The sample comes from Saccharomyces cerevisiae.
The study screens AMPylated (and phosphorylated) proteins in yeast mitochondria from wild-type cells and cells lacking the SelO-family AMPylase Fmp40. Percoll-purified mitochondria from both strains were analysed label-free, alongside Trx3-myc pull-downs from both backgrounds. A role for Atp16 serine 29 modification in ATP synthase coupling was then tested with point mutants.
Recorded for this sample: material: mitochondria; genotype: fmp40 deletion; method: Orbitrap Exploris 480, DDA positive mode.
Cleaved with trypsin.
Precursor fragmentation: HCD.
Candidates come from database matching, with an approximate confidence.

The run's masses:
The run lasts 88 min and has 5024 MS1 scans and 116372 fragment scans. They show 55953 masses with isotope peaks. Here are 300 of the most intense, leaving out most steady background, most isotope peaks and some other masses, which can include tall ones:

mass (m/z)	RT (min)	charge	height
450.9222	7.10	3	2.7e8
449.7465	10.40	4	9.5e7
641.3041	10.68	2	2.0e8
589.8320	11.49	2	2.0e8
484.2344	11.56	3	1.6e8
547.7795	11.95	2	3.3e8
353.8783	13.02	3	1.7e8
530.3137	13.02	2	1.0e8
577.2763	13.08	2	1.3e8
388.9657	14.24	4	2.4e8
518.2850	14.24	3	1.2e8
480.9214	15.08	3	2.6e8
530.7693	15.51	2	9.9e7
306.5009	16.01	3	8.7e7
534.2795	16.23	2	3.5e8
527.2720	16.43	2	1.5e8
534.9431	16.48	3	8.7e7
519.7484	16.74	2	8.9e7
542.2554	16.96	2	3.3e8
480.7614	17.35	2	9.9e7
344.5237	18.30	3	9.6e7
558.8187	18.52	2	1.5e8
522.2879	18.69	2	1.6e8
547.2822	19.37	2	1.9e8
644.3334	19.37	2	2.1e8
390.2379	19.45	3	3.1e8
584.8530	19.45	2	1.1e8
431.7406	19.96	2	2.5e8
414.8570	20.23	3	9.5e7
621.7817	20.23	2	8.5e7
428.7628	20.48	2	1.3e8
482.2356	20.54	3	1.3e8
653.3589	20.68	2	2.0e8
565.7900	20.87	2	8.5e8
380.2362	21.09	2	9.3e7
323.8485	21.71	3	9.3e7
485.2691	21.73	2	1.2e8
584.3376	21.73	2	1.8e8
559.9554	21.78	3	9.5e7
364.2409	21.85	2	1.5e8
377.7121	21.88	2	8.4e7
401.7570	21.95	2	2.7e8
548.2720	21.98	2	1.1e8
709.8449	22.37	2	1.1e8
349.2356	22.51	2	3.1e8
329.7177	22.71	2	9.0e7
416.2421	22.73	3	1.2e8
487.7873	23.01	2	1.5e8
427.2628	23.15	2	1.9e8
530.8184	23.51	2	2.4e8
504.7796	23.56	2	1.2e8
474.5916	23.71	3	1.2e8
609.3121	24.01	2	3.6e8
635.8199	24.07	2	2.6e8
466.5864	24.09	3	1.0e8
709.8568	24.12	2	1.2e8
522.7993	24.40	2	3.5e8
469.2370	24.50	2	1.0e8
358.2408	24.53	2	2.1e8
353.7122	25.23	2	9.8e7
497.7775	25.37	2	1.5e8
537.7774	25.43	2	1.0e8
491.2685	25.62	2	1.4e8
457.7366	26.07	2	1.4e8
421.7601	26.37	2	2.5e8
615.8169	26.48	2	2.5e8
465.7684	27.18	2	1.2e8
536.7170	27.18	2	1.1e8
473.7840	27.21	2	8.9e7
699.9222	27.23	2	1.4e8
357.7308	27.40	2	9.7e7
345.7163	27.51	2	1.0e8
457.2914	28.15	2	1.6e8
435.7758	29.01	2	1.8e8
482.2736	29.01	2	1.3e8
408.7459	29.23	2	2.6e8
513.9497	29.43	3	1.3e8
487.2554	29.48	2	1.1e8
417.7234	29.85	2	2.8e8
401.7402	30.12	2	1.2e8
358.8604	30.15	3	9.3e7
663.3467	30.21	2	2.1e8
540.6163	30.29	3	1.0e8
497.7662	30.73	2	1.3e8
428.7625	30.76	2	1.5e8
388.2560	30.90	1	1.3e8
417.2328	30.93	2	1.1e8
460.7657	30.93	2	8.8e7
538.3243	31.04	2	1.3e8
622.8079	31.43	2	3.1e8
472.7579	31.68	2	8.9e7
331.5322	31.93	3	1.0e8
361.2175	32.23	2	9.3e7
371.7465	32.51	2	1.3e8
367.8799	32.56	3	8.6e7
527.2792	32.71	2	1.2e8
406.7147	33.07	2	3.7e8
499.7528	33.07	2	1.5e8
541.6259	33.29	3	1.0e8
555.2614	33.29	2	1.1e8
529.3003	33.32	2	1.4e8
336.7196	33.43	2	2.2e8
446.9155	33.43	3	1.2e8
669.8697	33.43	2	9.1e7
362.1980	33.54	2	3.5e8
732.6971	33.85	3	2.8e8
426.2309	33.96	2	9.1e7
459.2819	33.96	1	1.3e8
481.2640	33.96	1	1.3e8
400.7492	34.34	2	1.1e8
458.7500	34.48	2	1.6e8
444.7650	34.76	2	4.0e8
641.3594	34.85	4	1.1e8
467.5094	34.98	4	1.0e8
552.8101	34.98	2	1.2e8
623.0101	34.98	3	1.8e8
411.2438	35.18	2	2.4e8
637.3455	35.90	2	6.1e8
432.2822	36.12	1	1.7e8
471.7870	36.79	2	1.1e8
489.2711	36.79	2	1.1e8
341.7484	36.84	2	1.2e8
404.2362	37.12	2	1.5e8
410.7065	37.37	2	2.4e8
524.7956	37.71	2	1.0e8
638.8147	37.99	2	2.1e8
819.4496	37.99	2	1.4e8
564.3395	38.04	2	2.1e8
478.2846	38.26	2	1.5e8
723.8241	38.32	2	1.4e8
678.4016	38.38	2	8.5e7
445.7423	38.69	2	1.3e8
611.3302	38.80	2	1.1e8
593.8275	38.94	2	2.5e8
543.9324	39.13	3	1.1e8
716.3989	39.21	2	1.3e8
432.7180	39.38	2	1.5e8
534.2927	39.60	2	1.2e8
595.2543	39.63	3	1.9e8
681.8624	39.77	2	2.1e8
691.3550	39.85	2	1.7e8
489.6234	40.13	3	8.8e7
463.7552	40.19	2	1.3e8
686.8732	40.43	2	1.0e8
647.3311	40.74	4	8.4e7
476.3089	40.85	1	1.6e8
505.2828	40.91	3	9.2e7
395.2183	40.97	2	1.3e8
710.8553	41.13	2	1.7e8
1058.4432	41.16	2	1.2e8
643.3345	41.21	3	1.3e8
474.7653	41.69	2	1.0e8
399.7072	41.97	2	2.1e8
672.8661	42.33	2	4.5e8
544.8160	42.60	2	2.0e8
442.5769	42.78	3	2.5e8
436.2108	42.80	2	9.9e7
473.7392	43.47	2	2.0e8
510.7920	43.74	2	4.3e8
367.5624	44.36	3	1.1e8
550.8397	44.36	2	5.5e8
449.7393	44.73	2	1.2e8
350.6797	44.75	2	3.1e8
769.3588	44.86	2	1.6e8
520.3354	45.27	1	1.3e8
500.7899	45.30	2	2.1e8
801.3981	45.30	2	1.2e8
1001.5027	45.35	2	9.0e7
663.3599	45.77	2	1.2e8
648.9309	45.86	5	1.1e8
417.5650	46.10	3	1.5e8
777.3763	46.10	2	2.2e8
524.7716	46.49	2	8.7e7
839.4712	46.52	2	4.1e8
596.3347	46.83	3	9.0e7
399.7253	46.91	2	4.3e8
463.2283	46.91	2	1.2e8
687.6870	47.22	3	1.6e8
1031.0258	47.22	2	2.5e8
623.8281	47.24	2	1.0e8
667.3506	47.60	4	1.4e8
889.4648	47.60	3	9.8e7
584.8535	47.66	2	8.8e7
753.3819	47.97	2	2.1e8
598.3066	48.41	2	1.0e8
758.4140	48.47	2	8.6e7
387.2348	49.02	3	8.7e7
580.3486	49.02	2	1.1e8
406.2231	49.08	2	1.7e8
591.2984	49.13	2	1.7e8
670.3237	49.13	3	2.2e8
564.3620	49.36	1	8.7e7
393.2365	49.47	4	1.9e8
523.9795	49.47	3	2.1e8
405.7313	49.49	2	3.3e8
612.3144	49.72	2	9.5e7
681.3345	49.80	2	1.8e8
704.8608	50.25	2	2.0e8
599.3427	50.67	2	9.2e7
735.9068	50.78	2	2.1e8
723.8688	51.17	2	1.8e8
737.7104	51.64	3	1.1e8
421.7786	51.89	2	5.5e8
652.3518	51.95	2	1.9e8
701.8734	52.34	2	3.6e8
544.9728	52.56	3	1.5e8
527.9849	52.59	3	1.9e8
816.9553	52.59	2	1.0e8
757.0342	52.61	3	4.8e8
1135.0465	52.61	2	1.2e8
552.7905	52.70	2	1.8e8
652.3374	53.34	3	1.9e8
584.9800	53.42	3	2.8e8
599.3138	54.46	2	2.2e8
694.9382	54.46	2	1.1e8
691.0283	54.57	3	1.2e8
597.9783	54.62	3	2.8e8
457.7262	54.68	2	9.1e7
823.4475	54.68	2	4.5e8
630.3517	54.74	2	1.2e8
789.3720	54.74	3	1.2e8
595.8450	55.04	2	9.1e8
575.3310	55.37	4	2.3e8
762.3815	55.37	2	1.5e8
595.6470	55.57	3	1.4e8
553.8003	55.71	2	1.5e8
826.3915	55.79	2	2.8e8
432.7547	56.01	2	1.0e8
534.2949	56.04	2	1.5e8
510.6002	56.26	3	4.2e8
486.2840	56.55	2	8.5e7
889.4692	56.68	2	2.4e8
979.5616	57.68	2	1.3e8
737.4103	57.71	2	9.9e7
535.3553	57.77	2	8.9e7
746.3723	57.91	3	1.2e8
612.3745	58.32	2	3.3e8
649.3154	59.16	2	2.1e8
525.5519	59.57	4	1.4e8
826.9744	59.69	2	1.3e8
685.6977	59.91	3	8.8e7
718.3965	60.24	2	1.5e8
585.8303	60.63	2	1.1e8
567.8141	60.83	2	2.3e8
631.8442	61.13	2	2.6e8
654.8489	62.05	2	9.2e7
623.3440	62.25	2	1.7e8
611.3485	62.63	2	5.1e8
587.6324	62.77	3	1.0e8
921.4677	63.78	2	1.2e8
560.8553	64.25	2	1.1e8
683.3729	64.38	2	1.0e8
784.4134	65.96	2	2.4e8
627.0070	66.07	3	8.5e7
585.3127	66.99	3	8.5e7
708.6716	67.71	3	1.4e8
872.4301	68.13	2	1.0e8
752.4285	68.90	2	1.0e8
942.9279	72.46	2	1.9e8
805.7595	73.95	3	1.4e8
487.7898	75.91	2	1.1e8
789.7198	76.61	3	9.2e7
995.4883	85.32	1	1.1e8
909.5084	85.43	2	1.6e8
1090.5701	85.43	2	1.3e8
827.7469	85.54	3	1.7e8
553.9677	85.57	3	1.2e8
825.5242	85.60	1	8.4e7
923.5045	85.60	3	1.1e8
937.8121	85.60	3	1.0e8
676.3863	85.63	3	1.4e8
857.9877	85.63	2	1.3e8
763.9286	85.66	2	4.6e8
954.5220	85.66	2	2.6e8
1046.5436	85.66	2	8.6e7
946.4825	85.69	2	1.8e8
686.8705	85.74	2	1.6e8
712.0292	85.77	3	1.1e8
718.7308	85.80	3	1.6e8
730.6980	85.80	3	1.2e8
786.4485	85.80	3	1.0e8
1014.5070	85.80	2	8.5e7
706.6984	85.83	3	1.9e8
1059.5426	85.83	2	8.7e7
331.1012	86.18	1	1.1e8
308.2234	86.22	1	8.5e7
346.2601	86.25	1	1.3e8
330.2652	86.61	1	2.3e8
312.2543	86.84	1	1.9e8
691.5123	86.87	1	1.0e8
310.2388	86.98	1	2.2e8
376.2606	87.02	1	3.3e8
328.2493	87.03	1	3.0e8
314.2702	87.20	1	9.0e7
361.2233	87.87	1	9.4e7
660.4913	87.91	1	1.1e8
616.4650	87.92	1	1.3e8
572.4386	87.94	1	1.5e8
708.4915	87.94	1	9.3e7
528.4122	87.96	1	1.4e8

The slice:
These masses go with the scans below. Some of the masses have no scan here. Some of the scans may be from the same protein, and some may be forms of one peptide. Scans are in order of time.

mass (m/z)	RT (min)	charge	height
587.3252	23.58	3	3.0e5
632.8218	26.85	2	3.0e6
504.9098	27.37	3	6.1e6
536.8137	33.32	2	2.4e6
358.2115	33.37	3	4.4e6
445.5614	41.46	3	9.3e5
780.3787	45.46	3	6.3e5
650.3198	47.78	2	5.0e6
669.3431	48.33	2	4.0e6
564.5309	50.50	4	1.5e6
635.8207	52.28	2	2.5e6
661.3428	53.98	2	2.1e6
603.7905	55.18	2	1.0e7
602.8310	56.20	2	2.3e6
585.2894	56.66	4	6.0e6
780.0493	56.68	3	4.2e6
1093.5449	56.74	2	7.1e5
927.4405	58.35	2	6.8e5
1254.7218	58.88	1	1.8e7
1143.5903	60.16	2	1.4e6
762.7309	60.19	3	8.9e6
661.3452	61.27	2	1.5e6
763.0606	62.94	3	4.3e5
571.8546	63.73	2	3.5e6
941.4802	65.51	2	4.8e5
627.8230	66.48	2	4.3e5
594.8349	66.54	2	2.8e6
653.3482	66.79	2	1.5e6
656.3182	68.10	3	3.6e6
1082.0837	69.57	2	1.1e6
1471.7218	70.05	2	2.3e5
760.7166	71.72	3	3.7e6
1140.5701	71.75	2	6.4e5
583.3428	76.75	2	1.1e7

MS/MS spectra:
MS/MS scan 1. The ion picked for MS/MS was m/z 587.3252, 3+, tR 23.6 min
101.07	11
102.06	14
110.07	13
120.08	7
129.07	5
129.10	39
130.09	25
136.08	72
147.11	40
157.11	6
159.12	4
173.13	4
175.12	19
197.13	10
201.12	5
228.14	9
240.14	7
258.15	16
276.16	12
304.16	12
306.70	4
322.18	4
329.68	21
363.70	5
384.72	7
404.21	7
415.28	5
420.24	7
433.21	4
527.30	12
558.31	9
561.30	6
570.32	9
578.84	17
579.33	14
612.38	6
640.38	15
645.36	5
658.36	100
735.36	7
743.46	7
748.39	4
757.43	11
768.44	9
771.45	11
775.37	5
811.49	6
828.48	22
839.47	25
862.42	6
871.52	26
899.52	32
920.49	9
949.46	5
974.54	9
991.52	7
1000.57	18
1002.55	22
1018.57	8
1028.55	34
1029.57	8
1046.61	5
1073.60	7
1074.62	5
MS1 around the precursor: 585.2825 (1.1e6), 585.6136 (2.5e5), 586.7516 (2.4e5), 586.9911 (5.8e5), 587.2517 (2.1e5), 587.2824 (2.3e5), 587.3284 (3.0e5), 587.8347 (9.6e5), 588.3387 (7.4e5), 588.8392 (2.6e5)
Peak assignments: y1 175.12 | y2 304.16 | y3 433.21 | y4 561.30 | y5 658.36 | y5 2+ 329.68 | y6 757.43 | y7 920.49 | y8 991.52 | b4 527.30 | b5 640.38 | b6 768.44 | b6 2+ 384.72 | b7 839.47 | b7 2+ 420.24 | b8 1002.55 | y1-H2O 157.11 | a5 612.38 | a8 974.54 | immonium Q 101.07 | immonium E 102.06 | immonium Y 136.08
Putative peptide: IREQIQAYVPKEER picked at isotope +1, 99%
Source protein: Protein SCO2, mitochondrial (SCO2, P38072)

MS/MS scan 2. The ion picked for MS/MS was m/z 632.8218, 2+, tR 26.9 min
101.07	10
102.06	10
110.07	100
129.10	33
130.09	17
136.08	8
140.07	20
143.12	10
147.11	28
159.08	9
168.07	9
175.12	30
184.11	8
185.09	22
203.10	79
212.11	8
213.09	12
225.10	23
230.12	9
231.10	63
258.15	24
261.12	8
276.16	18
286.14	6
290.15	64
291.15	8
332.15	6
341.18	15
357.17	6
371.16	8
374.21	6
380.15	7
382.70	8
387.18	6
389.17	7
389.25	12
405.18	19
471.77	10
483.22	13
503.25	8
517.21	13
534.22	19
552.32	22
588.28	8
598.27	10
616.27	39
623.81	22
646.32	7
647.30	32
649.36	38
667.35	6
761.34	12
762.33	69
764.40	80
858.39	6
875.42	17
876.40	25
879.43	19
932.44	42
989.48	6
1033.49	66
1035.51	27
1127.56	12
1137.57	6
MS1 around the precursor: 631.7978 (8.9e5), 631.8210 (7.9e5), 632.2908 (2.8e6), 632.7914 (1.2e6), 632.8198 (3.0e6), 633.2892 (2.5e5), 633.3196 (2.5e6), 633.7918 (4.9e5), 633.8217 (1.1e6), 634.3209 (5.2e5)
Peak assignments: y1 147.11 | y2 276.16 | y3 389.25 | y5 649.36 | y9 1127.56 | b2 225.10 | b4 517.21 | b5 616.27 | b6 2+ 357.17 | b7 876.40 | b8 989.48 | y1-H2O 129.10 | y1-NH3 130.09 | y2-H2O 258.15 | b5-H2O 598.27 | b7-H2O 858.39 | a5 588.28 | parent-H2O 2+ 623.81 | int(PYI) 374.21 | int(SEY) 380.15 | int(PYIE) 503.25 | immonium E 102.06 | immonium H 110.07 | immonium Y 136.08
Putative peptide: HSEYVPYIEK, 90%
Source protein: Meiotic sister-chromatid recombination protein 6, mitochondrial (MSC6, Q08818)
Further peaks fit a co-eluting peptide: QTGVDPDYITR [z=2] - y1 175.12 | b2 230.12 | y4 552.32 | y6 764.40 | y7 879.43 | y9 1035.51

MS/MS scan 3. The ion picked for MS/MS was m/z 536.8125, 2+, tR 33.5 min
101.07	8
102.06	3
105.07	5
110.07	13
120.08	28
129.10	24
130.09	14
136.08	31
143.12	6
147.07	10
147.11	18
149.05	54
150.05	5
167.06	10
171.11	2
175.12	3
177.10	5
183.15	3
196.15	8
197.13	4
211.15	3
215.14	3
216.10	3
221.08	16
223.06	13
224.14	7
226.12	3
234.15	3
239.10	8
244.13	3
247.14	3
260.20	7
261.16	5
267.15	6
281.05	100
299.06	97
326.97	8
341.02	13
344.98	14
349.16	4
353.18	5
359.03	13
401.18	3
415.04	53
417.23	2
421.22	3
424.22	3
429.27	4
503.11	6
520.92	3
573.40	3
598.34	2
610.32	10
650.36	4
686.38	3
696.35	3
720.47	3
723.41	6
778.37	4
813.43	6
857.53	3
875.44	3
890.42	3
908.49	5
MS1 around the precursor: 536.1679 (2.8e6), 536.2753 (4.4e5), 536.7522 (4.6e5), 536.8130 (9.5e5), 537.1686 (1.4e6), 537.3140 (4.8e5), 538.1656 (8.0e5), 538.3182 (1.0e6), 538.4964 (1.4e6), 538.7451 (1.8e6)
Peak assignments: y1 147.11 | y2 260.20 | y5 573.40 | y6 720.47 | y7 857.53 | y7 2+ 429.27 | b2 216.10 | b7 813.43 | y1-H2O 129.10 | y1-NH3 130.09 | b6-H2O 696.35 | immonium Q 101.07 | immonium H 110.07 | immonium F 120.08
Putative peptide: SQHFTIVLK, 99%
Source protein: Meiotic sister-chromatid recombination protein 6, mitochondrial (MSC6, Q08818)

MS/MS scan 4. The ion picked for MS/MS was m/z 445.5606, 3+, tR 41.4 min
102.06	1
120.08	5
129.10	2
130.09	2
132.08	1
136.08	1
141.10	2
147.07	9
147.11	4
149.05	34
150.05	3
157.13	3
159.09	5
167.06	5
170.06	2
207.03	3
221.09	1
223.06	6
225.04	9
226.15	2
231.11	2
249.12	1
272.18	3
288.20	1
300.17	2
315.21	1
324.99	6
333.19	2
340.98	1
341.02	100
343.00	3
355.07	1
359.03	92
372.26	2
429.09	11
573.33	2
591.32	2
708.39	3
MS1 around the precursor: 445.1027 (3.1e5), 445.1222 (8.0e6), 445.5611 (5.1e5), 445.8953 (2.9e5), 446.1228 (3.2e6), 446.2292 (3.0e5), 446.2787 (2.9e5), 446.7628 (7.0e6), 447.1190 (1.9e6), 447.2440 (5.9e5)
Peak assignments: y1 147.11 | y3 372.26 | y1-H2O 129.10 | y1-NH3 130.09 | a1 102.06 | a2 249.12 | immonium F 120.08 | immonium W 159.09
Putative peptide: EFWEEELPKK, 60%
Source protein: Meiotic sister-chromatid recombination protein 6, mitochondrial (MSC6, Q08818), if the peptide is right

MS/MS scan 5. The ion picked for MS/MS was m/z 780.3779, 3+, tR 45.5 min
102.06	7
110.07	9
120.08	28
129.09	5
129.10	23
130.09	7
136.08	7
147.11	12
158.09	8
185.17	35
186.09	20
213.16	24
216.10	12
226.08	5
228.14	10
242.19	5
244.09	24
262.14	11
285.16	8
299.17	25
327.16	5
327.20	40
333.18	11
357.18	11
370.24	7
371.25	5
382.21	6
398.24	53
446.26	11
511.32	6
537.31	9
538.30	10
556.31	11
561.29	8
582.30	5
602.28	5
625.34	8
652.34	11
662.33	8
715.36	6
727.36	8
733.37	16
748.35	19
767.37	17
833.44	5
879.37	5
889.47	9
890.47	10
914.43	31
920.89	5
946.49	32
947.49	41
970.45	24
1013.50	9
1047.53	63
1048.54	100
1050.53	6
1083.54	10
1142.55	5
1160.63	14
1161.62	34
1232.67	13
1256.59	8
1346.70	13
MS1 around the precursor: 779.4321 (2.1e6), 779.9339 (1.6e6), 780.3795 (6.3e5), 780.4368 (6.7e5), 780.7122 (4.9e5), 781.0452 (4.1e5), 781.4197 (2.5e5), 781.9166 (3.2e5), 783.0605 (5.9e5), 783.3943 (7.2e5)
Peak assignments: y1 147.11 | y2 262.14 | y4 537.31 | y5 652.34 | y6 767.37 | y7 914.43 | y8 1013.50 | y9 1142.55 | y10 1256.59 | y18 2+ 1048.54 | b2 244.09 | b3 357.18 | b5 556.31 | b9 970.45 | b10 1083.54 | y1-H2O 129.10 | y1-NH3 130.09 | b2-H2O 226.08 | b5-H2O 538.30 | a2 216.10 | immonium E 102.06 | immonium F 120.08
Putative peptide: NELKAPDSDINEVFN(+0.98)DFKDK, 99%
Source protein: Meiotic sister-chromatid recombination protein 6, mitochondrial (MSC6, Q08818)

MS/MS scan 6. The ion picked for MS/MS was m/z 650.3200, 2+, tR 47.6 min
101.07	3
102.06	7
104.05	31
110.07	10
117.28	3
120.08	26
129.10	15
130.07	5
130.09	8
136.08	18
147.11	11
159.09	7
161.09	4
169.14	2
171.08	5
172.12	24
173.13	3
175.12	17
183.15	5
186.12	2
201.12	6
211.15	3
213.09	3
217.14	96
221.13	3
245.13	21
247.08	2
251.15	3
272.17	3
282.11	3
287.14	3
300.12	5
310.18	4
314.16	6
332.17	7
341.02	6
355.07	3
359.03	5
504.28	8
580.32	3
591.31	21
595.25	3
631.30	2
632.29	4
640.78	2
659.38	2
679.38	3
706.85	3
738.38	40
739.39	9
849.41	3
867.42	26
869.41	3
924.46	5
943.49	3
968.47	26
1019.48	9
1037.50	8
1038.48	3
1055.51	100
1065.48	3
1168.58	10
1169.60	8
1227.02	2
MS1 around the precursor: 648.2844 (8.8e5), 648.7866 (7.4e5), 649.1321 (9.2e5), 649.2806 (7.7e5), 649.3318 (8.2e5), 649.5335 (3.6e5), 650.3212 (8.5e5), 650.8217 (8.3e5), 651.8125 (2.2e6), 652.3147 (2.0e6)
Peak assignments: y1 175.12 | y4 504.28 | y5 591.31 | y6 738.38 | y7 867.42 | y8 968.47 | y9 1055.51 | b2 245.13 | b3 332.17 | y2-NH3 287.14 | y7-H2O 849.41 | y9-H2O 1037.50 | y9-NH3 1038.48 | b3-H2O 314.16 | a2 217.14 | int(LS-CO) 173.13 | int(LS) 201.12 | immonium E 102.06 | immonium M 104.05 | immonium F 120.08
Putative peptide: MLSTEFSSLER, 99%
Source protein: Meiotic sister-chromatid recombination protein 6, mitochondrial (MSC6, Q08818)

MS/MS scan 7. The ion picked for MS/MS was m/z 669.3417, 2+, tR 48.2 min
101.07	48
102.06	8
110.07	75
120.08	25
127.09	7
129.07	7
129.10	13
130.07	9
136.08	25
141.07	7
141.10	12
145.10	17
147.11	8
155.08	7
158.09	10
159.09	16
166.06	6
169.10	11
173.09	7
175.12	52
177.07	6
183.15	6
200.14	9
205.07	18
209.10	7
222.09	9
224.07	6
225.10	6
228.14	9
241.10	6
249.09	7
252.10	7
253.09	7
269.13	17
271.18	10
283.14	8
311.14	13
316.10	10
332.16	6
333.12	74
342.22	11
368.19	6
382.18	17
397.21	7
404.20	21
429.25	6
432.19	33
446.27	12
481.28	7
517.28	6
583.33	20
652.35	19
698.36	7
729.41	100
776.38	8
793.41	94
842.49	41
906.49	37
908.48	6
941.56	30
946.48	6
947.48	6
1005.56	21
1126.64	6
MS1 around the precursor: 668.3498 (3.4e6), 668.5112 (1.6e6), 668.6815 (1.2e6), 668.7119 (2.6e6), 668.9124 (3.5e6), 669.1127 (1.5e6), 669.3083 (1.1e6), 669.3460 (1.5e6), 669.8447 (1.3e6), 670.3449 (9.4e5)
Peak assignments: y1 175.12 | y6 793.41 | y6 2+ 397.21 | y7 906.49 | y8 1005.56 | b2 205.07 | b3 333.12 | b4 432.19 | y1-NH3 158.09 | y2-NH3 271.18 | y6-CH4SO 729.41 | y6-NH3 776.38 | y7-CH4SO 842.49 | y8-CH4SO 941.56 | y10-CH4SO 1126.64 | b2-CH4SO 141.07 | b3-CH4SO 269.13 | b3-NH3 316.10 | b4-CH4SO 368.19 | b5-CH4SO 481.28 | a2 177.07 | a4 404.20 | immonium Q 101.07 | immonium F 120.08
Putative peptide: M(+15.99)GQVLPFNM(+15.99)IR, 99%
Source protein: Meiotic sister-chromatid recombination protein 6, mitochondrial (MSC6, Q08818)

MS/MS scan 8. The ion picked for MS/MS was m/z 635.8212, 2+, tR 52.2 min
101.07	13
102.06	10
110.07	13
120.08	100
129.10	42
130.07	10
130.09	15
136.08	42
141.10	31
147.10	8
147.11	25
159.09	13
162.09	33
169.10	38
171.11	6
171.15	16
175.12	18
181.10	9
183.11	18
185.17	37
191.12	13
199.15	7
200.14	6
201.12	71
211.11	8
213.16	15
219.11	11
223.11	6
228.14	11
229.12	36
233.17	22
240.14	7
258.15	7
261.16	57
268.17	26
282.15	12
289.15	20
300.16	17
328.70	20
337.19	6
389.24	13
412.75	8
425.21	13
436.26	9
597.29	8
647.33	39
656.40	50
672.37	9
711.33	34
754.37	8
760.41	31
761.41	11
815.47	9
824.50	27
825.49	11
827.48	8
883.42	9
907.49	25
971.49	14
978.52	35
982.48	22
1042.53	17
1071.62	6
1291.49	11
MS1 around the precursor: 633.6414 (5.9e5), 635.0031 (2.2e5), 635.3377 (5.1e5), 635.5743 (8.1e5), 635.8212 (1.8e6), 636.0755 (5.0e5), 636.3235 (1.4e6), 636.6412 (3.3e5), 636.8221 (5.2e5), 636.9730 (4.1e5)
Peak assignments: y1 175.12 | y4 597.29 | y5 711.33 | y7 971.49 | y8 1042.53 | b2 229.12 | b3 300.16 | y5-CH4SO 647.33 | y6-CH4SO 760.41 | y7-CH4SO 907.49 | y8-CH4SO 978.52 | b2-H2O 211.11 | b3-H2O 282.15 | a1 102.06 | a2 201.12 | immonium Q 101.07 | immonium F 120.08
Putative peptide: EVAFINQFM(+15.99)R, 98%
Source protein: Meiotic sister-chromatid recombination protein 6, mitochondrial (MSC6, Q08818)

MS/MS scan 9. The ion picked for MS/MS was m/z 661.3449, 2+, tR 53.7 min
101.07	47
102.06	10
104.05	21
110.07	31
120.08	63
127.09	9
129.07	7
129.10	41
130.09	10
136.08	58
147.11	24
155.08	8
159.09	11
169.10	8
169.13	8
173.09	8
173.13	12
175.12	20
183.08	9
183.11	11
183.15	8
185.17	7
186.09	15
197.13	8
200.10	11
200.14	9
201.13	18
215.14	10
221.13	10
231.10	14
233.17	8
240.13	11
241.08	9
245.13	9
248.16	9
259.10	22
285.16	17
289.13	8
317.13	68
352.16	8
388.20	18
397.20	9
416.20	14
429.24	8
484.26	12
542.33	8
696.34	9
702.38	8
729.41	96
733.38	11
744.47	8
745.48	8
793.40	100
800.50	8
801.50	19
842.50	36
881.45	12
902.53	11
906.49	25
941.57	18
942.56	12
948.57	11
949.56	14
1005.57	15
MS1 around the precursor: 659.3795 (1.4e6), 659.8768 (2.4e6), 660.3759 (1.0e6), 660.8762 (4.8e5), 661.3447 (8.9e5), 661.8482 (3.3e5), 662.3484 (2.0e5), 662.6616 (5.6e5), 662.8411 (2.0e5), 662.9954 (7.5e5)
Against scan 7, this peptide measures about 15.99 Da lighter. Shared peaks include that scan's y1, y6, y6 2+, y7 and y8. Shifted by that mass: that scan's b3 to 317.13, b4 to 416.20.
Peak assignments: y1 175.12 | y5 696.34 | y6 793.40 | y6 2+ 397.20 | y7 906.49 | y8 1005.57 | b3 317.13 | b4 416.20 | y6-CH4SO 729.41 | a3 289.13 | a4 388.20 | int(GQV) 285.16 | immonium Q 101.07 | immonium M 104.05 | immonium F 120.08
Putative peptide: MGQVLPFNM(+15.99)IR, 99%
Source protein: Meiotic sister-chromatid recombination protein 6, mitochondrial (MSC6, Q08818)

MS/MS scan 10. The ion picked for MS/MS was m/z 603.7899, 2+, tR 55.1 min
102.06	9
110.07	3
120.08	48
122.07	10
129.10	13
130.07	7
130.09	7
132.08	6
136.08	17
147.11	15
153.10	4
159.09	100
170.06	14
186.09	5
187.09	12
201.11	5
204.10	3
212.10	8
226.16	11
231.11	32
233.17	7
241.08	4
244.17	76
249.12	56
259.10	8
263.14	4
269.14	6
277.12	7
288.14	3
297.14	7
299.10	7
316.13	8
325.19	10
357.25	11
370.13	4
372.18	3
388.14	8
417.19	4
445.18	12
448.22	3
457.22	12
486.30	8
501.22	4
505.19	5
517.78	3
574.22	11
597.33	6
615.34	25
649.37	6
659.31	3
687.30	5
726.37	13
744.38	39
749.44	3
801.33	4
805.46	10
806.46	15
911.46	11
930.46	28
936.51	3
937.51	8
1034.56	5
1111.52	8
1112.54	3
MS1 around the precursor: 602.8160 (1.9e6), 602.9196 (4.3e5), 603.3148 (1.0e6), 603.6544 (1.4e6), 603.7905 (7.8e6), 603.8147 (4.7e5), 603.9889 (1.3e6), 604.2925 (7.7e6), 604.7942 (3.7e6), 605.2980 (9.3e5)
Peak assignments: y1 147.11 | y2 244.17 | y3 357.25 | y4 486.30 | y5 615.34 | y6 744.38 | y7 930.46 | b2 277.12 | y1-H2O 129.10 | y1-NH3 130.09 | y2-H2O 226.16 | y5-H2O 597.33 | y6-H2O 726.37 | y7-NH3 2+ 457.22 | a1 102.06 | a2 249.12 | int(WE-CO) 288.14 | int(WE) 316.13 | int(EEE-H2O) 370.13 | int(EEL) 372.18 | int(EEE) 388.14 | int(EEEL) 501.22 | int(WEEE) 574.22 | immonium F 120.08 | immonium W 159.09
Putative peptide: EFWEEELPK, 99%
Source protein: Meiotic sister-chromatid recombination protein 6, mitochondrial (MSC6, Q08818)

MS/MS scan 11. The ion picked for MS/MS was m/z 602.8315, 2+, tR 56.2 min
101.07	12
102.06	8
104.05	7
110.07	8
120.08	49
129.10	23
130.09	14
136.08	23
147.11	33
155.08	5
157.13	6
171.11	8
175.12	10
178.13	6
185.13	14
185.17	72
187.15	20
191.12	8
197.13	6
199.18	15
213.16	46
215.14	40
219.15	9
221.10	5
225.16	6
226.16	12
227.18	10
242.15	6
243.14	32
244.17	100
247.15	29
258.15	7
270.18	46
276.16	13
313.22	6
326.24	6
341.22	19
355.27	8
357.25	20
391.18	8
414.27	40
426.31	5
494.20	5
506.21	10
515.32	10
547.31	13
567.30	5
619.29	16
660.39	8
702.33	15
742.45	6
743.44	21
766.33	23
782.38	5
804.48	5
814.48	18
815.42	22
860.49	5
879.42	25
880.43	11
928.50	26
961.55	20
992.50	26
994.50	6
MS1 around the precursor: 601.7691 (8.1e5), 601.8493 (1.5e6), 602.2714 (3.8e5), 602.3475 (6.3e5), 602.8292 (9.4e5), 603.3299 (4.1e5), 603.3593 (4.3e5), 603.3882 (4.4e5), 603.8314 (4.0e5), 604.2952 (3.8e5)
Peak assignments: y1 147.11 | y2 276.16 | y3 391.18 | y4 506.21 | y5 619.29 | y6 766.33 | y7 879.42 | y8 992.50 | b2 213.16 | b3 326.24 | b7 814.48 | y1-H2O 129.10 | y1-NH3 130.09 | y2-H2O 258.15 | y6-CH4SO 702.33 | y7-CH4SO 815.42 | y8-CH4SO 928.50 | a2 185.17 | immonium E 102.06 | immonium M 104.05
Putative peptide: VLLLM(+15.99)LDDEK, 99%
Source protein: Meiotic sister-chromatid recombination protein 6, mitochondrial (MSC6, Q08818)

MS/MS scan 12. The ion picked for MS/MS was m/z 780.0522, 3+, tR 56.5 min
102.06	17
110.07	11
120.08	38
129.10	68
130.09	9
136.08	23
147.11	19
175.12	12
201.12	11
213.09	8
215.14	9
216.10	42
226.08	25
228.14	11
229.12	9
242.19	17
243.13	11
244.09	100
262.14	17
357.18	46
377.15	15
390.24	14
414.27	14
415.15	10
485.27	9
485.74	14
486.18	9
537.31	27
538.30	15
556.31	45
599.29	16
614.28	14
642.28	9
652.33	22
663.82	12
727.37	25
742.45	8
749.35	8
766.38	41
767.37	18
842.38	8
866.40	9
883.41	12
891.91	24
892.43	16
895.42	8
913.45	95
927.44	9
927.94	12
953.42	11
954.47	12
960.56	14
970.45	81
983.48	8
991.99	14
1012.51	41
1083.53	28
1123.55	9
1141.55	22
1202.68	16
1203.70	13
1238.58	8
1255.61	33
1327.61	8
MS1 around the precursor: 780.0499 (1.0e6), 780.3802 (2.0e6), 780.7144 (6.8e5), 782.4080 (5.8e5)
Compared with scan 5, the neutral mass is about 0.98 Da lighter. Shared peaks include that scan's b3, b5, b9, b10, y1, y2, y4 and y5. Moved by the same mass: that scan's y6 to 766.38, y7 to 913.45, y8 to 1012.51, y9 to 1141.55, y10 to 1255.61.
Peak assignments: y1 147.11 | y2 262.14 | y3 390.24 | y4 537.31 | y5 652.33 | y6 766.38 | y7 913.45 | y8 1012.51 | y9 1141.55 | y10 1255.61 | y15 2+ 891.91 | y16 2+ 927.44 | b2 244.09 | b3 357.18 | b4 485.27 | b5 556.31 | b9 970.45 | b9 2+ 485.74 | b10 1083.53 | b11 2+ 599.29 | b12 2+ 663.82 | y1-H2O 129.10 | y1-NH3 130.09 | y6-NH3 749.35 | y7-H2O 895.42 | y9-H2O 1123.55 | y10-NH3 1238.58 | y15-NH3 2+ 883.41 | b2-H2O 226.08 | b5-H2O 538.30 | b9-NH3 953.42 | b16-H2O 2+ 892.43 | a2 216.10 | int(DI-CO) 201.12 | int(PD) 213.09 | int(EL-CO) 215.14 | int(IN) 228.14 | int(DI) 229.12 | int(LK) 242.19 | int(EL) 243.13 | int(FND) 377.15 | int(PDSD) 415.15 | immonium E 102.06 | immonium F 120.08 | y16 2+ iso1 927.94
Putative peptide: NELKAPDSDINEVFNDFKDK, 99%
Source protein: Meiotic sister-chromatid recombination protein 6, mitochondrial (MSC6, Q08818)

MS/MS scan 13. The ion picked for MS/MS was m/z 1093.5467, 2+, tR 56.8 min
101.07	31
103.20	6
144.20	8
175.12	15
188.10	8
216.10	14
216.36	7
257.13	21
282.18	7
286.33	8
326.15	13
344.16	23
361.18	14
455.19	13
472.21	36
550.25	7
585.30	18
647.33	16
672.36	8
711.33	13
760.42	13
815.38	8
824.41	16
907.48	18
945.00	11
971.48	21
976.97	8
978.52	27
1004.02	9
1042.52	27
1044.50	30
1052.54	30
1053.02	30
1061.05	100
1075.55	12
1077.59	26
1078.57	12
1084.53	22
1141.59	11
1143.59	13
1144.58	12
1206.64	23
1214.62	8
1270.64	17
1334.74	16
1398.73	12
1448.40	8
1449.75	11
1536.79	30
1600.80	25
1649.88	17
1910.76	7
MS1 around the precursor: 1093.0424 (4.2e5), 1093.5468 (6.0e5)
Peak assignments: y1 175.12 | y5 711.33 | y6 824.41 | y7 971.48 | y8 1042.52 | y9 1141.59 | y10 1270.64 | y11 1398.73 | y13 1600.80 | b2 216.10 | b3 344.16 | b4 472.21 | b5 585.30 | b9 1044.50 | b10 1143.59 | b11 1214.62 | y5-CH4SO 647.33 | y6-CH4SO 760.42 | y8-CH4SO 978.52 | y9-CH4SO 1077.59 | y10-CH4SO 1206.64 | y11-CH4SO 1334.74 | y13-CH4SO 1536.79 | y14-CH4SO 1649.88 | y16-NH3 2+ 976.97 | b3-H2O 326.15 | b4-NH3 455.19 | a2 188.10 | parent-CH4SO 2+ 1061.05 | parent-NH3 2+ 1084.53 | immonium Q 101.07
Putative peptide: NTQQLSDKEVAFINQFM(+15.99)R picked at isotope +1, 99%
Source protein: Meiotic sister-chromatid recombination protein 6, mitochondrial (MSC6, Q08818)

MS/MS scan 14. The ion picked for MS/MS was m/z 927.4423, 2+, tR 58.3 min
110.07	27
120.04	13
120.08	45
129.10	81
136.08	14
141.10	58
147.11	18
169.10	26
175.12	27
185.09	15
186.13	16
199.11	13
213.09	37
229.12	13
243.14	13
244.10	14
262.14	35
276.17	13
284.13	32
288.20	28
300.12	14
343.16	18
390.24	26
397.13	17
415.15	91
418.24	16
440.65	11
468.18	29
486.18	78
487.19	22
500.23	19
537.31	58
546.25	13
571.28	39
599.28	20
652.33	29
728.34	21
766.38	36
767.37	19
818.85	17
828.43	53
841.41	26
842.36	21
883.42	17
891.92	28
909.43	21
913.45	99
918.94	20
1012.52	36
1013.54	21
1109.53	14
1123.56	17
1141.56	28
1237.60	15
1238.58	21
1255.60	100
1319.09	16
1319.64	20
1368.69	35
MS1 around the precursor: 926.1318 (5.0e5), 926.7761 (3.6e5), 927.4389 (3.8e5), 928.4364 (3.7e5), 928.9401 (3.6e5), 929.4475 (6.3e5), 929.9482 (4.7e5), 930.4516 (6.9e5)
Relative to scan 12, this peptide measures about 484.26 Da lighter. Recurring here: that scan's y4, y5, y6, y7, y8, y9, y10 and y15 2+. Moved by the same mass: that scan's b9 to 486.18 (b5 here), b10 to 599.28 (b6 here).
Peak assignments: y1 147.11 | y2 262.14 | y3 390.24 | y4 537.31 | y5 652.33 | y6 766.38 | y7 913.45 | y8 1012.52 | y9 1141.56 | y9 2+ 571.28 | y10 1255.60 | y11 1368.69 | y15 2+ 891.92 | b2 169.10 | b3 284.13 | b5 486.18 | b6 599.28 | b8 842.36 | y1-H2O 129.10 | y9-H2O 1123.56 | y10-H2O 1237.60 | y10-NH3 1238.58 | y15-NH3 2+ 883.42 | b5-H2O 468.18 | a2 141.10 | parent-NH3 2+ 918.94 | int(PD-CO) 185.09 | int(PD) 213.09 | int(DI) 229.12 | int(NE) 244.10 | int(FK) 276.17 | int(PDS) 300.12 | int(DIN) 343.16 | int(PDSD) 415.15 | immonium F 120.08
Putative peptide: APDSDINEVFNDFKDK, 90%
Source protein: Meiotic sister-chromatid recombination protein 6, mitochondrial (MSC6, Q08818)

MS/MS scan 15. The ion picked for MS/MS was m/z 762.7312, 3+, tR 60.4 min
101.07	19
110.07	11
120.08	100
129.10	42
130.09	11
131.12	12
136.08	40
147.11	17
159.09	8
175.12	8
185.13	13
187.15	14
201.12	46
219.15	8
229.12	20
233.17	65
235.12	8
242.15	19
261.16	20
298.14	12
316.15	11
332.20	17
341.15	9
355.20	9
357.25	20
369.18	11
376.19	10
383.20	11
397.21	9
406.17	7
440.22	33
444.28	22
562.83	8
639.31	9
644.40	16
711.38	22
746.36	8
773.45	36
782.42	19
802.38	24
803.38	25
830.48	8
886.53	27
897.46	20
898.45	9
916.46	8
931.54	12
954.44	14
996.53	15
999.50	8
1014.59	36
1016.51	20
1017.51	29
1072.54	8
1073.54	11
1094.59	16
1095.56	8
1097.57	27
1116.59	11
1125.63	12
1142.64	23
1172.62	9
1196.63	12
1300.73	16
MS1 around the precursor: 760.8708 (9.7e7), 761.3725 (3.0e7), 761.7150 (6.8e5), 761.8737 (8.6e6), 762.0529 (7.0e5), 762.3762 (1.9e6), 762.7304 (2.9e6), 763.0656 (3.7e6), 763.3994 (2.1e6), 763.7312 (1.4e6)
Peak assignments: y1 147.11 | y3 397.21 | y5 639.31 | y6 802.38 | y8 1016.51 | b2 261.16 | b3 376.19 | b9 1072.54 | y1-H2O 129.10 | y1-NH3 130.09 | y7-H2O 897.46 | y9-H2O 1097.57 | y10-H2O 1196.63 | a2 233.17 | int(PDQ) 341.15 | int(YNQ) 406.17 | int(PDQV) 440.22 | immonium Q 101.07 | immonium F 120.08 | immonium Y 136.08
Putative peptide: FIDLDKPDQVVTIYNQYSK, 90%
Source protein: Meiotic sister-chromatid recombination protein 6, mitochondrial (MSC6, Q08818)

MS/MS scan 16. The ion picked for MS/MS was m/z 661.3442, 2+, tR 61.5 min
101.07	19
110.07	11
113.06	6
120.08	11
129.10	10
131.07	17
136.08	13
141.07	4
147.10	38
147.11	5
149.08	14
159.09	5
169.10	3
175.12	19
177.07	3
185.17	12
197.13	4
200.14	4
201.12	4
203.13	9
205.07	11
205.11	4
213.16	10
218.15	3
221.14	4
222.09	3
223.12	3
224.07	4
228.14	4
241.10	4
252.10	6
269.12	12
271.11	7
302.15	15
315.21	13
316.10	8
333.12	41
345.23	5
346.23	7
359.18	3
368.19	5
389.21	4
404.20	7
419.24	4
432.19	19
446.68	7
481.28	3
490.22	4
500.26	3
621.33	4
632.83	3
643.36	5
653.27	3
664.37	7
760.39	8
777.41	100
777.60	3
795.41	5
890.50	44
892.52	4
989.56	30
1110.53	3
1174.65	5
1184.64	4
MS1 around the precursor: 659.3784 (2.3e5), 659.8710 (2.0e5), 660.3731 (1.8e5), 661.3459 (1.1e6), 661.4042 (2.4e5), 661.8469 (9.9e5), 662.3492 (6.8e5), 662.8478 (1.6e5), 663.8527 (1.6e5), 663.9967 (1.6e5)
Relative to scan 7, the neutral mass is about 15.99 Da lighter. The peaks in common include scan 7's b2, b3, b4 and y1. Moved by the same mass, divided by the ion's charge: scan 7's y6 to 777.41, y6 2+ to 389.21, y7 to 890.50, y8 to 989.56.
Peak assignments: y1 175.12 | y3 419.24 | y6 777.41 | y6 2+ 389.21 | y7 890.50 | y8 989.56 | y10 1174.65 | b2 205.07 | b3 333.12 | b4 432.19 | b2-CH4SO 141.07 | b3-CH4SO 269.12 | b3-NH3 316.10 | b4-CH4SO 368.19 | b5-CH4SO 481.28 | a2 177.07 | a4 404.20 | int(VL-CO) 185.17 | int(QV-CO) 200.14 | int(VL) 213.16 | int(QV) 228.14 | int(NMI) 359.18 | immonium Q 101.07 | immonium F 120.08
Putative peptide: M(+15.99)GQVLPFNMIR, 99%
Source protein: Meiotic sister-chromatid recombination protein 6, mitochondrial (MSC6, Q08818)

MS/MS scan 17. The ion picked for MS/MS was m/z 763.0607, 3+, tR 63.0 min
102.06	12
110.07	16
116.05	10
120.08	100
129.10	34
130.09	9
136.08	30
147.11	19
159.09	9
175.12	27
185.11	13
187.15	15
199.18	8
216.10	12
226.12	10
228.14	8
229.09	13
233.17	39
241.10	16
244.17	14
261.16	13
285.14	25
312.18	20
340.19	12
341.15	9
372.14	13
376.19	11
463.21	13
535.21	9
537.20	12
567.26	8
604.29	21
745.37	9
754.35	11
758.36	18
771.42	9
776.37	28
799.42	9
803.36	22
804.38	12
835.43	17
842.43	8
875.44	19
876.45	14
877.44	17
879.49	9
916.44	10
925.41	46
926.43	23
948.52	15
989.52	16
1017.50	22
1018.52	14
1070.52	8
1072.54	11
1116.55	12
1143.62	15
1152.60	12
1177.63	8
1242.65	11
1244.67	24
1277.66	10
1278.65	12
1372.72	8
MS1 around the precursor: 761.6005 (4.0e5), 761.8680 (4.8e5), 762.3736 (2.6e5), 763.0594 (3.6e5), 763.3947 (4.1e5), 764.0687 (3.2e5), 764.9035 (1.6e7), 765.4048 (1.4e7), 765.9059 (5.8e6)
Relative to scan 15, this peptide measures about 0.99 Da heavier. Shared peaks include scan 15's b2, b3, b9 and y1. Shifted by that mass: that scan's y6 to 803.36, y8 to 1017.50.
Peak assignments: y1 147.11 | y6 803.36 | y7 916.44 | y8 1017.50 | y9 1116.55 | y14 2+ 842.43 | b2 261.16 | b3 376.19 | b5 604.29 | b9 1072.54 | y1-H2O 129.10 | y1-NH3 130.09 | b17-H2O 2+ 1018.52 | a2 233.17 | int(PDQ) 341.15 | immonium F 120.08 | immonium Y 136.08
Putative peptide: FIDLDKPDQVVTIYN(+0.98)QYSK, 85%; FIDLDKPDQVVTIYNQ(+0.98)YSK, 5%
Source protein: Meiotic sister-chromatid recombination protein 6, mitochondrial (MSC6, Q08818)

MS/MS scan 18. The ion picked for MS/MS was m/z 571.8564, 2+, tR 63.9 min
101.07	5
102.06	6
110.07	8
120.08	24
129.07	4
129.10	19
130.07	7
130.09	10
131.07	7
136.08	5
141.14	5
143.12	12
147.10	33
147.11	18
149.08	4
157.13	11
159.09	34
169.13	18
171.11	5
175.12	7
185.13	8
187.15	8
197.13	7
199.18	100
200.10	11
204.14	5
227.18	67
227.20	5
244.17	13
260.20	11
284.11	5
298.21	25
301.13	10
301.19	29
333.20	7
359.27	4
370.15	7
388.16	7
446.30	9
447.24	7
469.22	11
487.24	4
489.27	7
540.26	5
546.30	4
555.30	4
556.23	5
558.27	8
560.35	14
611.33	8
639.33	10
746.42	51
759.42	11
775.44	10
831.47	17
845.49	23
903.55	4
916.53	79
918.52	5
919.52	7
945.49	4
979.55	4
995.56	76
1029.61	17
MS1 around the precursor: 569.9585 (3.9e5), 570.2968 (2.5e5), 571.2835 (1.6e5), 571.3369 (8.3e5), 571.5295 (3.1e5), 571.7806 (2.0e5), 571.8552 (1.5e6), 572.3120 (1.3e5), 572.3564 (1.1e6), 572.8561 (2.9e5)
Peak assignments: y1 147.11 | y2 260.20 | y3 359.27 | y4 446.30 | y5 560.35 | y6 746.42 | y7 845.49 | y8 916.53 | y9 1029.61 | b2 227.18 | b3 298.21 | y1-H2O 129.10 | y1-NH3 130.09 | a2 199.18 | int(AV-CO) 143.12 | int(LA-CO) 157.13 | int(AV) 171.11 | int(LA) 185.13 | int(WN) 301.13 | int(WNS-H2O) 370.15 | int(WNS) 388.16 | int(VWNS) 487.24 | immonium W 159.09
Putative peptide: ILAVWNSVIK, 99%
Source protein: Meiotic sister-chromatid recombination protein 6, mitochondrial (MSC6, Q08818)

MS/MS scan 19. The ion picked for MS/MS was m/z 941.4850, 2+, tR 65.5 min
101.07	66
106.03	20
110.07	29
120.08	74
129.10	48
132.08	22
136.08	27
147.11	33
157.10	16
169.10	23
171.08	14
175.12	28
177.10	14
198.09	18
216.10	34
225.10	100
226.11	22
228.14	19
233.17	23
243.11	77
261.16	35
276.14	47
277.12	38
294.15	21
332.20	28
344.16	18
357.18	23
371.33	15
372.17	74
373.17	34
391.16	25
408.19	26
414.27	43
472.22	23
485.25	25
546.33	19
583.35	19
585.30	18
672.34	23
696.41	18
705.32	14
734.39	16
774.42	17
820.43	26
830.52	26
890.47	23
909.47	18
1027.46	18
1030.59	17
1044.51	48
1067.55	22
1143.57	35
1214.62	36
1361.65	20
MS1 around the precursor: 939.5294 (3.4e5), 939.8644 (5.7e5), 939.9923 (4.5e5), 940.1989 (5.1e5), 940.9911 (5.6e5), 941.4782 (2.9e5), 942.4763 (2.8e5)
Peak assignments: y2 294.15 | y3 408.19 | b2 216.10 | b3 344.16 | b4 472.22 | b5 585.30 | b6 672.34 | b9 1044.51 | b10 1143.57 | b11 1214.62 | b12 1361.65 | y2-H2O 276.14 | y2-NH3 277.12 | y3-NH3 391.16 | b2-H2O 198.09 | b9-NH3 1027.46 | int(AFI) 332.20 | immonium Q 101.07 | immonium F 120.08
Putative peptide: NTQQLSDKEVAFINQF, 90%
Source protein: Meiotic sister-chromatid recombination protein 6, mitochondrial (MSC6, Q08818)

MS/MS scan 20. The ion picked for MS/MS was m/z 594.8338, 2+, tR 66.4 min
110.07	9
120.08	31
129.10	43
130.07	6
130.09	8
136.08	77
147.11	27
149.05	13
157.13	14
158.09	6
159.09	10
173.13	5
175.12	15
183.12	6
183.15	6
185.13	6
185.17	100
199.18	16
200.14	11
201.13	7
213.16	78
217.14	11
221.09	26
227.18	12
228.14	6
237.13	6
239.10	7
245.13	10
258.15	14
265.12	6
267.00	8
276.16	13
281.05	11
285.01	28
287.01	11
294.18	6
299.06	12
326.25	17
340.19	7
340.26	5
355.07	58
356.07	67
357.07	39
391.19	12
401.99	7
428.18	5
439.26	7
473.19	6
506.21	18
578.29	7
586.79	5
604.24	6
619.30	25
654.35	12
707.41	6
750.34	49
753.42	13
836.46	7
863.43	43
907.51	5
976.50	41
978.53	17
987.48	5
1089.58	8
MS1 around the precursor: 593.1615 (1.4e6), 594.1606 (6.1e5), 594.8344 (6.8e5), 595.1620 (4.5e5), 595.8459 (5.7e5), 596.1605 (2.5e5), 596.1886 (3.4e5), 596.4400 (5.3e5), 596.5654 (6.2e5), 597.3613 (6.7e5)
Compared with scan 11, the neutral mass is about 16.00 Da lighter. Shared peaks include that scan's b2, b3, y1, y2, y3, y4 and y5. Shifted by that mass: that scan's y6 to 750.34, y7 to 863.43, y8 to 976.50.
Peak assignments: y1 147.11 | y2 276.16 | y3 391.19 | y4 506.21 | y5 619.30 | y6 750.34 | y7 863.43 | y8 976.50 | y9 1089.58 | b2 213.16 | b3 326.25 | y1-H2O 129.10 | y1-NH3 130.09 | y2-H2O 258.15 | a2 185.17 | int(LLL) 340.26 | int(LDDE) 473.19
Putative peptide: VLLLMLDDEK, 99%
Source protein: Meiotic sister-chromatid recombination protein 6, mitochondrial (MSC6, Q08818)

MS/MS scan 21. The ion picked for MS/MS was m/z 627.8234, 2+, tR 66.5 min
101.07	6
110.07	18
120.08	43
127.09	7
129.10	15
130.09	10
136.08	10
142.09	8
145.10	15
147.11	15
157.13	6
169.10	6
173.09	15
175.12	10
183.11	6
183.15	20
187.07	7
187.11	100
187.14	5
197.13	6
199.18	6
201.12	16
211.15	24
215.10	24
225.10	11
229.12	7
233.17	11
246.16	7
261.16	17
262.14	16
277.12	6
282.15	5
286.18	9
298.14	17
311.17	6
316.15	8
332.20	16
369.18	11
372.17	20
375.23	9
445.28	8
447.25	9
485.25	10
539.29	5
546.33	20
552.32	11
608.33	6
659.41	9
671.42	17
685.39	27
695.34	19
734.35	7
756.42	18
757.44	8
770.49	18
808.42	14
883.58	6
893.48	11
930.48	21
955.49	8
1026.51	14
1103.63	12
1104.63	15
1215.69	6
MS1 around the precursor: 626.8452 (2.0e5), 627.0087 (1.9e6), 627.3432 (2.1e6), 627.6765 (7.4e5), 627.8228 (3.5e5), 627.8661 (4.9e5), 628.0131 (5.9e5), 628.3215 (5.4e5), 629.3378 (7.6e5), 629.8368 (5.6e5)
Compared with scan 8, the neutral mass is about 16.00 Da lighter. Recurring here: scan 8's b2 and y1. Shifted by that mass: scan 8's y5 to 695.34, y7 to 955.49, y8 to 1026.51.
Peak assignments: y1 175.12 | y5 695.34 | y6 808.42 | y7 955.49 | y8 1026.51 | b2 229.12 | b3-H2O 282.15 | a2 201.12 | immonium Q 101.07 | immonium F 120.08
Putative peptide: EVAFINQFMR, 99%
Source protein: Meiotic sister-chromatid recombination protein 6, mitochondrial (MSC6, Q08818)
Further peaks fit a co-eluting peptide: DVTAIFEPLHAPNVIDK [z=3] - y1 147.11 | b2 215.10 | y2 262.14 | b3 316.15 | y3 375.23 | y6 685.39 | y7 756.42 | y8 893.48 | y10 1103.63

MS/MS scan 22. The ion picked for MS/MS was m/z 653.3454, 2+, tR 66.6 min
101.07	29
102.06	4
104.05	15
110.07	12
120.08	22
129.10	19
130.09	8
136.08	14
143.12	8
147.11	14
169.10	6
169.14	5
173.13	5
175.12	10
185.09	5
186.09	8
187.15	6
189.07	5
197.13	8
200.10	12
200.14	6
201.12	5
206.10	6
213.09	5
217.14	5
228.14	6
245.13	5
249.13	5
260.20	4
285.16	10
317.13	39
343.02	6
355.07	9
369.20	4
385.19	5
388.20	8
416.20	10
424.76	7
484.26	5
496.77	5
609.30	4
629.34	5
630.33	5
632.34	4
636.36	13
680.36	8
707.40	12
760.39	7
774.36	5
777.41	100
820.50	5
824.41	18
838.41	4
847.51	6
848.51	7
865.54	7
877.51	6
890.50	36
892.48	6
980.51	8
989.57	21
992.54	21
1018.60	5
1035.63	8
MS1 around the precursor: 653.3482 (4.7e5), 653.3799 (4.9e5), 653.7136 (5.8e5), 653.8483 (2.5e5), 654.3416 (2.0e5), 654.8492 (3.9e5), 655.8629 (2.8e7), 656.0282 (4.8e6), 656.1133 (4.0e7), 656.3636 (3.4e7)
Against scan 16, this peptide measures about 16.00 Da lighter. Shared peaks include scan 16's y1, y6, y7 and y8. Moved by the same mass: scan 16's b2 to 189.07, b3 to 317.13, b4 to 416.20.
Peak assignments: y1 175.12 | y5 680.36 | y6 777.41 | y7 890.50 | y8 989.57 | b2 189.07 | b3 317.13 | b4 416.20 | y6-NH3 760.39 | b6-NH3 609.30 | a4 388.20 | int(GQ) 186.09 | int(QV-CO) 200.14 | int(QV) 228.14 | int(PF) 245.13 | int(GQV) 285.16 | immonium Q 101.07 | immonium M 104.05 | immonium F 120.08
Putative peptide: MGQVLPFNMIR, 99%
Source protein: Meiotic sister-chromatid recombination protein 6, mitochondrial (MSC6, Q08818)

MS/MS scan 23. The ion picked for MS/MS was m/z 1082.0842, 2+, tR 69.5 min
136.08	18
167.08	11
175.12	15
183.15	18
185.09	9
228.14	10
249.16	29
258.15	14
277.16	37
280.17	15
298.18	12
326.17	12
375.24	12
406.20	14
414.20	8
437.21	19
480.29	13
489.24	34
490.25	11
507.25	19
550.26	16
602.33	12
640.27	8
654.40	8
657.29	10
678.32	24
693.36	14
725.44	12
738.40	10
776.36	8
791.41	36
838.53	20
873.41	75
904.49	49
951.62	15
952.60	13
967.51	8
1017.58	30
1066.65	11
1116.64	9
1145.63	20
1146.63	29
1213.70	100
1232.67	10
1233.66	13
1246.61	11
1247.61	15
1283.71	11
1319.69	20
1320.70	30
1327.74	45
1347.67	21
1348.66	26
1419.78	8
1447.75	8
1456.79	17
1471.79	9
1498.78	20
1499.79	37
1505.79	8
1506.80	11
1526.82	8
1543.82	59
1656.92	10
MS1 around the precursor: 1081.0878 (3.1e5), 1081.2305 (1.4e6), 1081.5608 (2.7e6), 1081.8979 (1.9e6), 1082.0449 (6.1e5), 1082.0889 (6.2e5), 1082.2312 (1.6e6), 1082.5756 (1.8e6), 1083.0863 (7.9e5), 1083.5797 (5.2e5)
Peak assignments: y1 175.12 | y5 550.26 | y6 678.32 | y7 791.41 | y8 904.49 | y9 1017.58 | y10 1116.64 | y11 1213.70 | y12 1327.74 | y13 1456.79 | y14 1543.82 | b2 277.16 | b3 406.20 | b4 507.25 | b4-H2O 489.24 | b5-H2O 602.33 | a2 249.16 | immonium Y 136.08
Putative peptide: YLETISENPVILLQNSSSR, 90%
Source protein: Meiotic sister-chromatid recombination protein 6, mitochondrial (MSC6, Q08818)

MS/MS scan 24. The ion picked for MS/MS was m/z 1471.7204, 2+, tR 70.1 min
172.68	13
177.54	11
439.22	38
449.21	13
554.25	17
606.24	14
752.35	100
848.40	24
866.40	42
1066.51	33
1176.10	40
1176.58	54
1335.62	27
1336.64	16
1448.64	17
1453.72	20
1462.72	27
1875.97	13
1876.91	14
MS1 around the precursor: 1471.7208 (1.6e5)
Peak assignments: y3 439.22 | y4 554.25 | y6 752.35 | y7 866.40 | y9 1066.51 | y20 2+ 1176.10 | b7 848.40 | b11 1335.62 | parent-NH3 2+ 1462.72
Putative peptide: FQAEDTRPQFDLLQSVSINPTDYEK picked at isotope +1, 85%
Source protein: Meiotic sister-chromatid recombination protein 6, mitochondrial (MSC6, Q08818)

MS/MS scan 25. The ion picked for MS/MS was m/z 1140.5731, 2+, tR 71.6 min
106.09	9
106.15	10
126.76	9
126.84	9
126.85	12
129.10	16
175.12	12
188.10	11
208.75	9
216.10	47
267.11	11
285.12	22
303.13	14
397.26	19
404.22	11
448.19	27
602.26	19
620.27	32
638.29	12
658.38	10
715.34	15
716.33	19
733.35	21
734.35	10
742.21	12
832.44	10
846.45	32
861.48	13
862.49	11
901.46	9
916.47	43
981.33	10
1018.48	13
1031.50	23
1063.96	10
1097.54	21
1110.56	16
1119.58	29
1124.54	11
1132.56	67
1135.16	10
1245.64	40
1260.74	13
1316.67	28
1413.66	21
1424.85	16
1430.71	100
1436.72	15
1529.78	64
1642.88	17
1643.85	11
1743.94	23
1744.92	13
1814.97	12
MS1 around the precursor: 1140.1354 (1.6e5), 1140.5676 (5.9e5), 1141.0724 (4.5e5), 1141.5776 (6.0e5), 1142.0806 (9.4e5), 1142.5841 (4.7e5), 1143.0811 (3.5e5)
Peak assignments: y3 397.26 | y5 658.38 | y8 916.47 | y9 1031.50 | y10 1132.56 | y11 1245.64 | y12 1316.67 | y13 1430.71 | y14 1529.78 | y15 1642.88 | y16 1743.94 | y17 1814.97 | b2 216.10 | b3 303.13 | b6 638.29 | y1-H2O 129.10 | y13-NH3 1413.66 | b3-H2O 285.12 | b4-H2O 448.19 | b6-H2O 620.27 | b7-H2O 733.35 | b7-NH3 734.35 | b8-H2O 832.44 | b10-NH3 1018.48 | a2 188.10
Putative peptide: NTSYATLVNALTDSGNFNHLK, 99%
Source protein: Meiotic sister-chromatid recombination protein 6, mitochondrial (MSC6, Q08818)

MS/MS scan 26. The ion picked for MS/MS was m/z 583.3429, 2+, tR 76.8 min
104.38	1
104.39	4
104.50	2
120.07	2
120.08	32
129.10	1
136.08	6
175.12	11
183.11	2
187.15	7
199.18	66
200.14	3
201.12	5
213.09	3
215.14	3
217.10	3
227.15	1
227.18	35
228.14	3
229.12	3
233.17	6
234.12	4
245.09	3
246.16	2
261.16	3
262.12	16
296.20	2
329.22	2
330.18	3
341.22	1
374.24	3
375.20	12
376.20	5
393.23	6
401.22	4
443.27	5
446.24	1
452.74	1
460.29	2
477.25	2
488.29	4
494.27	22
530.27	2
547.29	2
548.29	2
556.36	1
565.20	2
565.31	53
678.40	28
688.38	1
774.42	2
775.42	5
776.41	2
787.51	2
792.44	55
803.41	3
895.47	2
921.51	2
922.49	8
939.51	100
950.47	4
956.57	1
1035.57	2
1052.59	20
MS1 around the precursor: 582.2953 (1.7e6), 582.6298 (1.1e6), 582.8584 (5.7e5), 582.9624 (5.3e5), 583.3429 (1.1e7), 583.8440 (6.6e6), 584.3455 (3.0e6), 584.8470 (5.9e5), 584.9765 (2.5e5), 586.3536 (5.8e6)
Peak assignments: y1 175.12 | y2 246.16 | y3 393.23 | y4 494.27 | y5 565.31 | y6 678.40 | y7 792.44 | y8 939.51 | y9 1052.59 | b2 227.18 | b3 374.24 | b4 488.29 | y3-NH3 376.20 | y4-NH3 477.25 | y5-NH3 548.29 | y7-NH3 775.42 | y8-H2O 921.51 | y8-NH3 922.49 | y9-NH3 1035.57 | a2 199.18 | a4 460.29 | int(NL-CO) 200.14 | int(NL) 228.14 | int(LF-CO) 233.17 | int(FN-CO) 234.12 | int(LF) 261.16 | int(FN) 262.12 | int(LFN) 375.20 | int(FNLA) 446.24 | immonium F 120.08
Putative peptide: ILFNLATFAR, 99%
Source protein: Meiotic sister-chromatid recombination protein 6, mitochondrial (MSC6, Q08818)

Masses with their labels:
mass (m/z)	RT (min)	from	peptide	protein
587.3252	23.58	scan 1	IREQIQAYVPKEER picked at isotope +1	SCO2
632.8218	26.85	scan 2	HSEYVPYIEK	MSC6
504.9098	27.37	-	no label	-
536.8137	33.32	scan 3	SQHFTIVLK	MSC6
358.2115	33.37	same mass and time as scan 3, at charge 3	SQHFTIVLK	MSC6
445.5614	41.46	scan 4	EFWEEELPKK (uncertain)	MSC6, if the peptide is right
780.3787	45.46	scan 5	NELKAPDSDINEVFN(+0.98)DFKDK	MSC6
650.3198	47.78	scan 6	MLSTEFSSLER	MSC6
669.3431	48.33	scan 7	M(+15.99)GQVLPFNM(+15.99)IR	MSC6
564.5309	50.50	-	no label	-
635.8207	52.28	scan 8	EVAFINQFM(+15.99)R	MSC6
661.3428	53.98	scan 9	MGQVLPFNM(+15.99)IR	MSC6
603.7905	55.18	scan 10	EFWEEELPK	MSC6
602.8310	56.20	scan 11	VLLLM(+15.99)LDDEK	MSC6
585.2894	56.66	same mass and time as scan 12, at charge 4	NELKAPDSDINEVFNDFKDK	MSC6
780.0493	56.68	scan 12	NELKAPDSDINEVFNDFKDK	MSC6
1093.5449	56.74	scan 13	NTQQLSDKEVAFINQFM(+15.99)R picked at isotope +1	MSC6
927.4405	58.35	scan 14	APDSDINEVFNDFKDK	MSC6
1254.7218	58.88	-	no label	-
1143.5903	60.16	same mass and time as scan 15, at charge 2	FIDLDKPDQVVTIYNQYSK	MSC6
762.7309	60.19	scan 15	FIDLDKPDQVVTIYNQYSK	MSC6
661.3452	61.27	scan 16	M(+15.99)GQVLPFNMIR	MSC6
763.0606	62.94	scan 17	FIDLDKPDQVVTIYN(+0.98)QYSK (site uncertain)	MSC6
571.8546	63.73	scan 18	ILAVWNSVIK	MSC6
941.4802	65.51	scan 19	NTQQLSDKEVAFINQF	MSC6
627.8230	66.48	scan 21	EVAFINQFMR	MSC6
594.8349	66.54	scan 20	VLLLMLDDEK	MSC6
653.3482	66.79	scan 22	MGQVLPFNMIR	MSC6
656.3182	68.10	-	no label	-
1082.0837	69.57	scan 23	YLETISENPVILLQNSSSR	MSC6
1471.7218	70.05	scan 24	FQAEDTRPQFDLLQSVSINPTDYEK picked at isotope +1	MSC6
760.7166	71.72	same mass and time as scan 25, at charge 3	NTSYATLVNALTDSGNFNHLK	MSC6
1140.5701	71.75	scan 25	NTSYATLVNALTDSGNFNHLK	MSC6
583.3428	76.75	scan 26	ILFNLATFAR	MSC6

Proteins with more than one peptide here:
- Scans 2, 3, 5, 6, 7, 8, 9, 10, 11, 12, 13, 14, 15, 16, 17, 18, 19, 20, 21, 22, 23, 24, 25 and 26: 17 peptides of Meiotic sister-chromatid recombination protein 6, mitochondrial (MSC6, Q08818). These scans cover residues 66-85, 142-150, 168-186, 222-232, 234-244, 306-324, 355-364, 371-400, 444-453, 490-514, 605-614 and 634-661 of its 692 residues. Scan 4 may belong here too.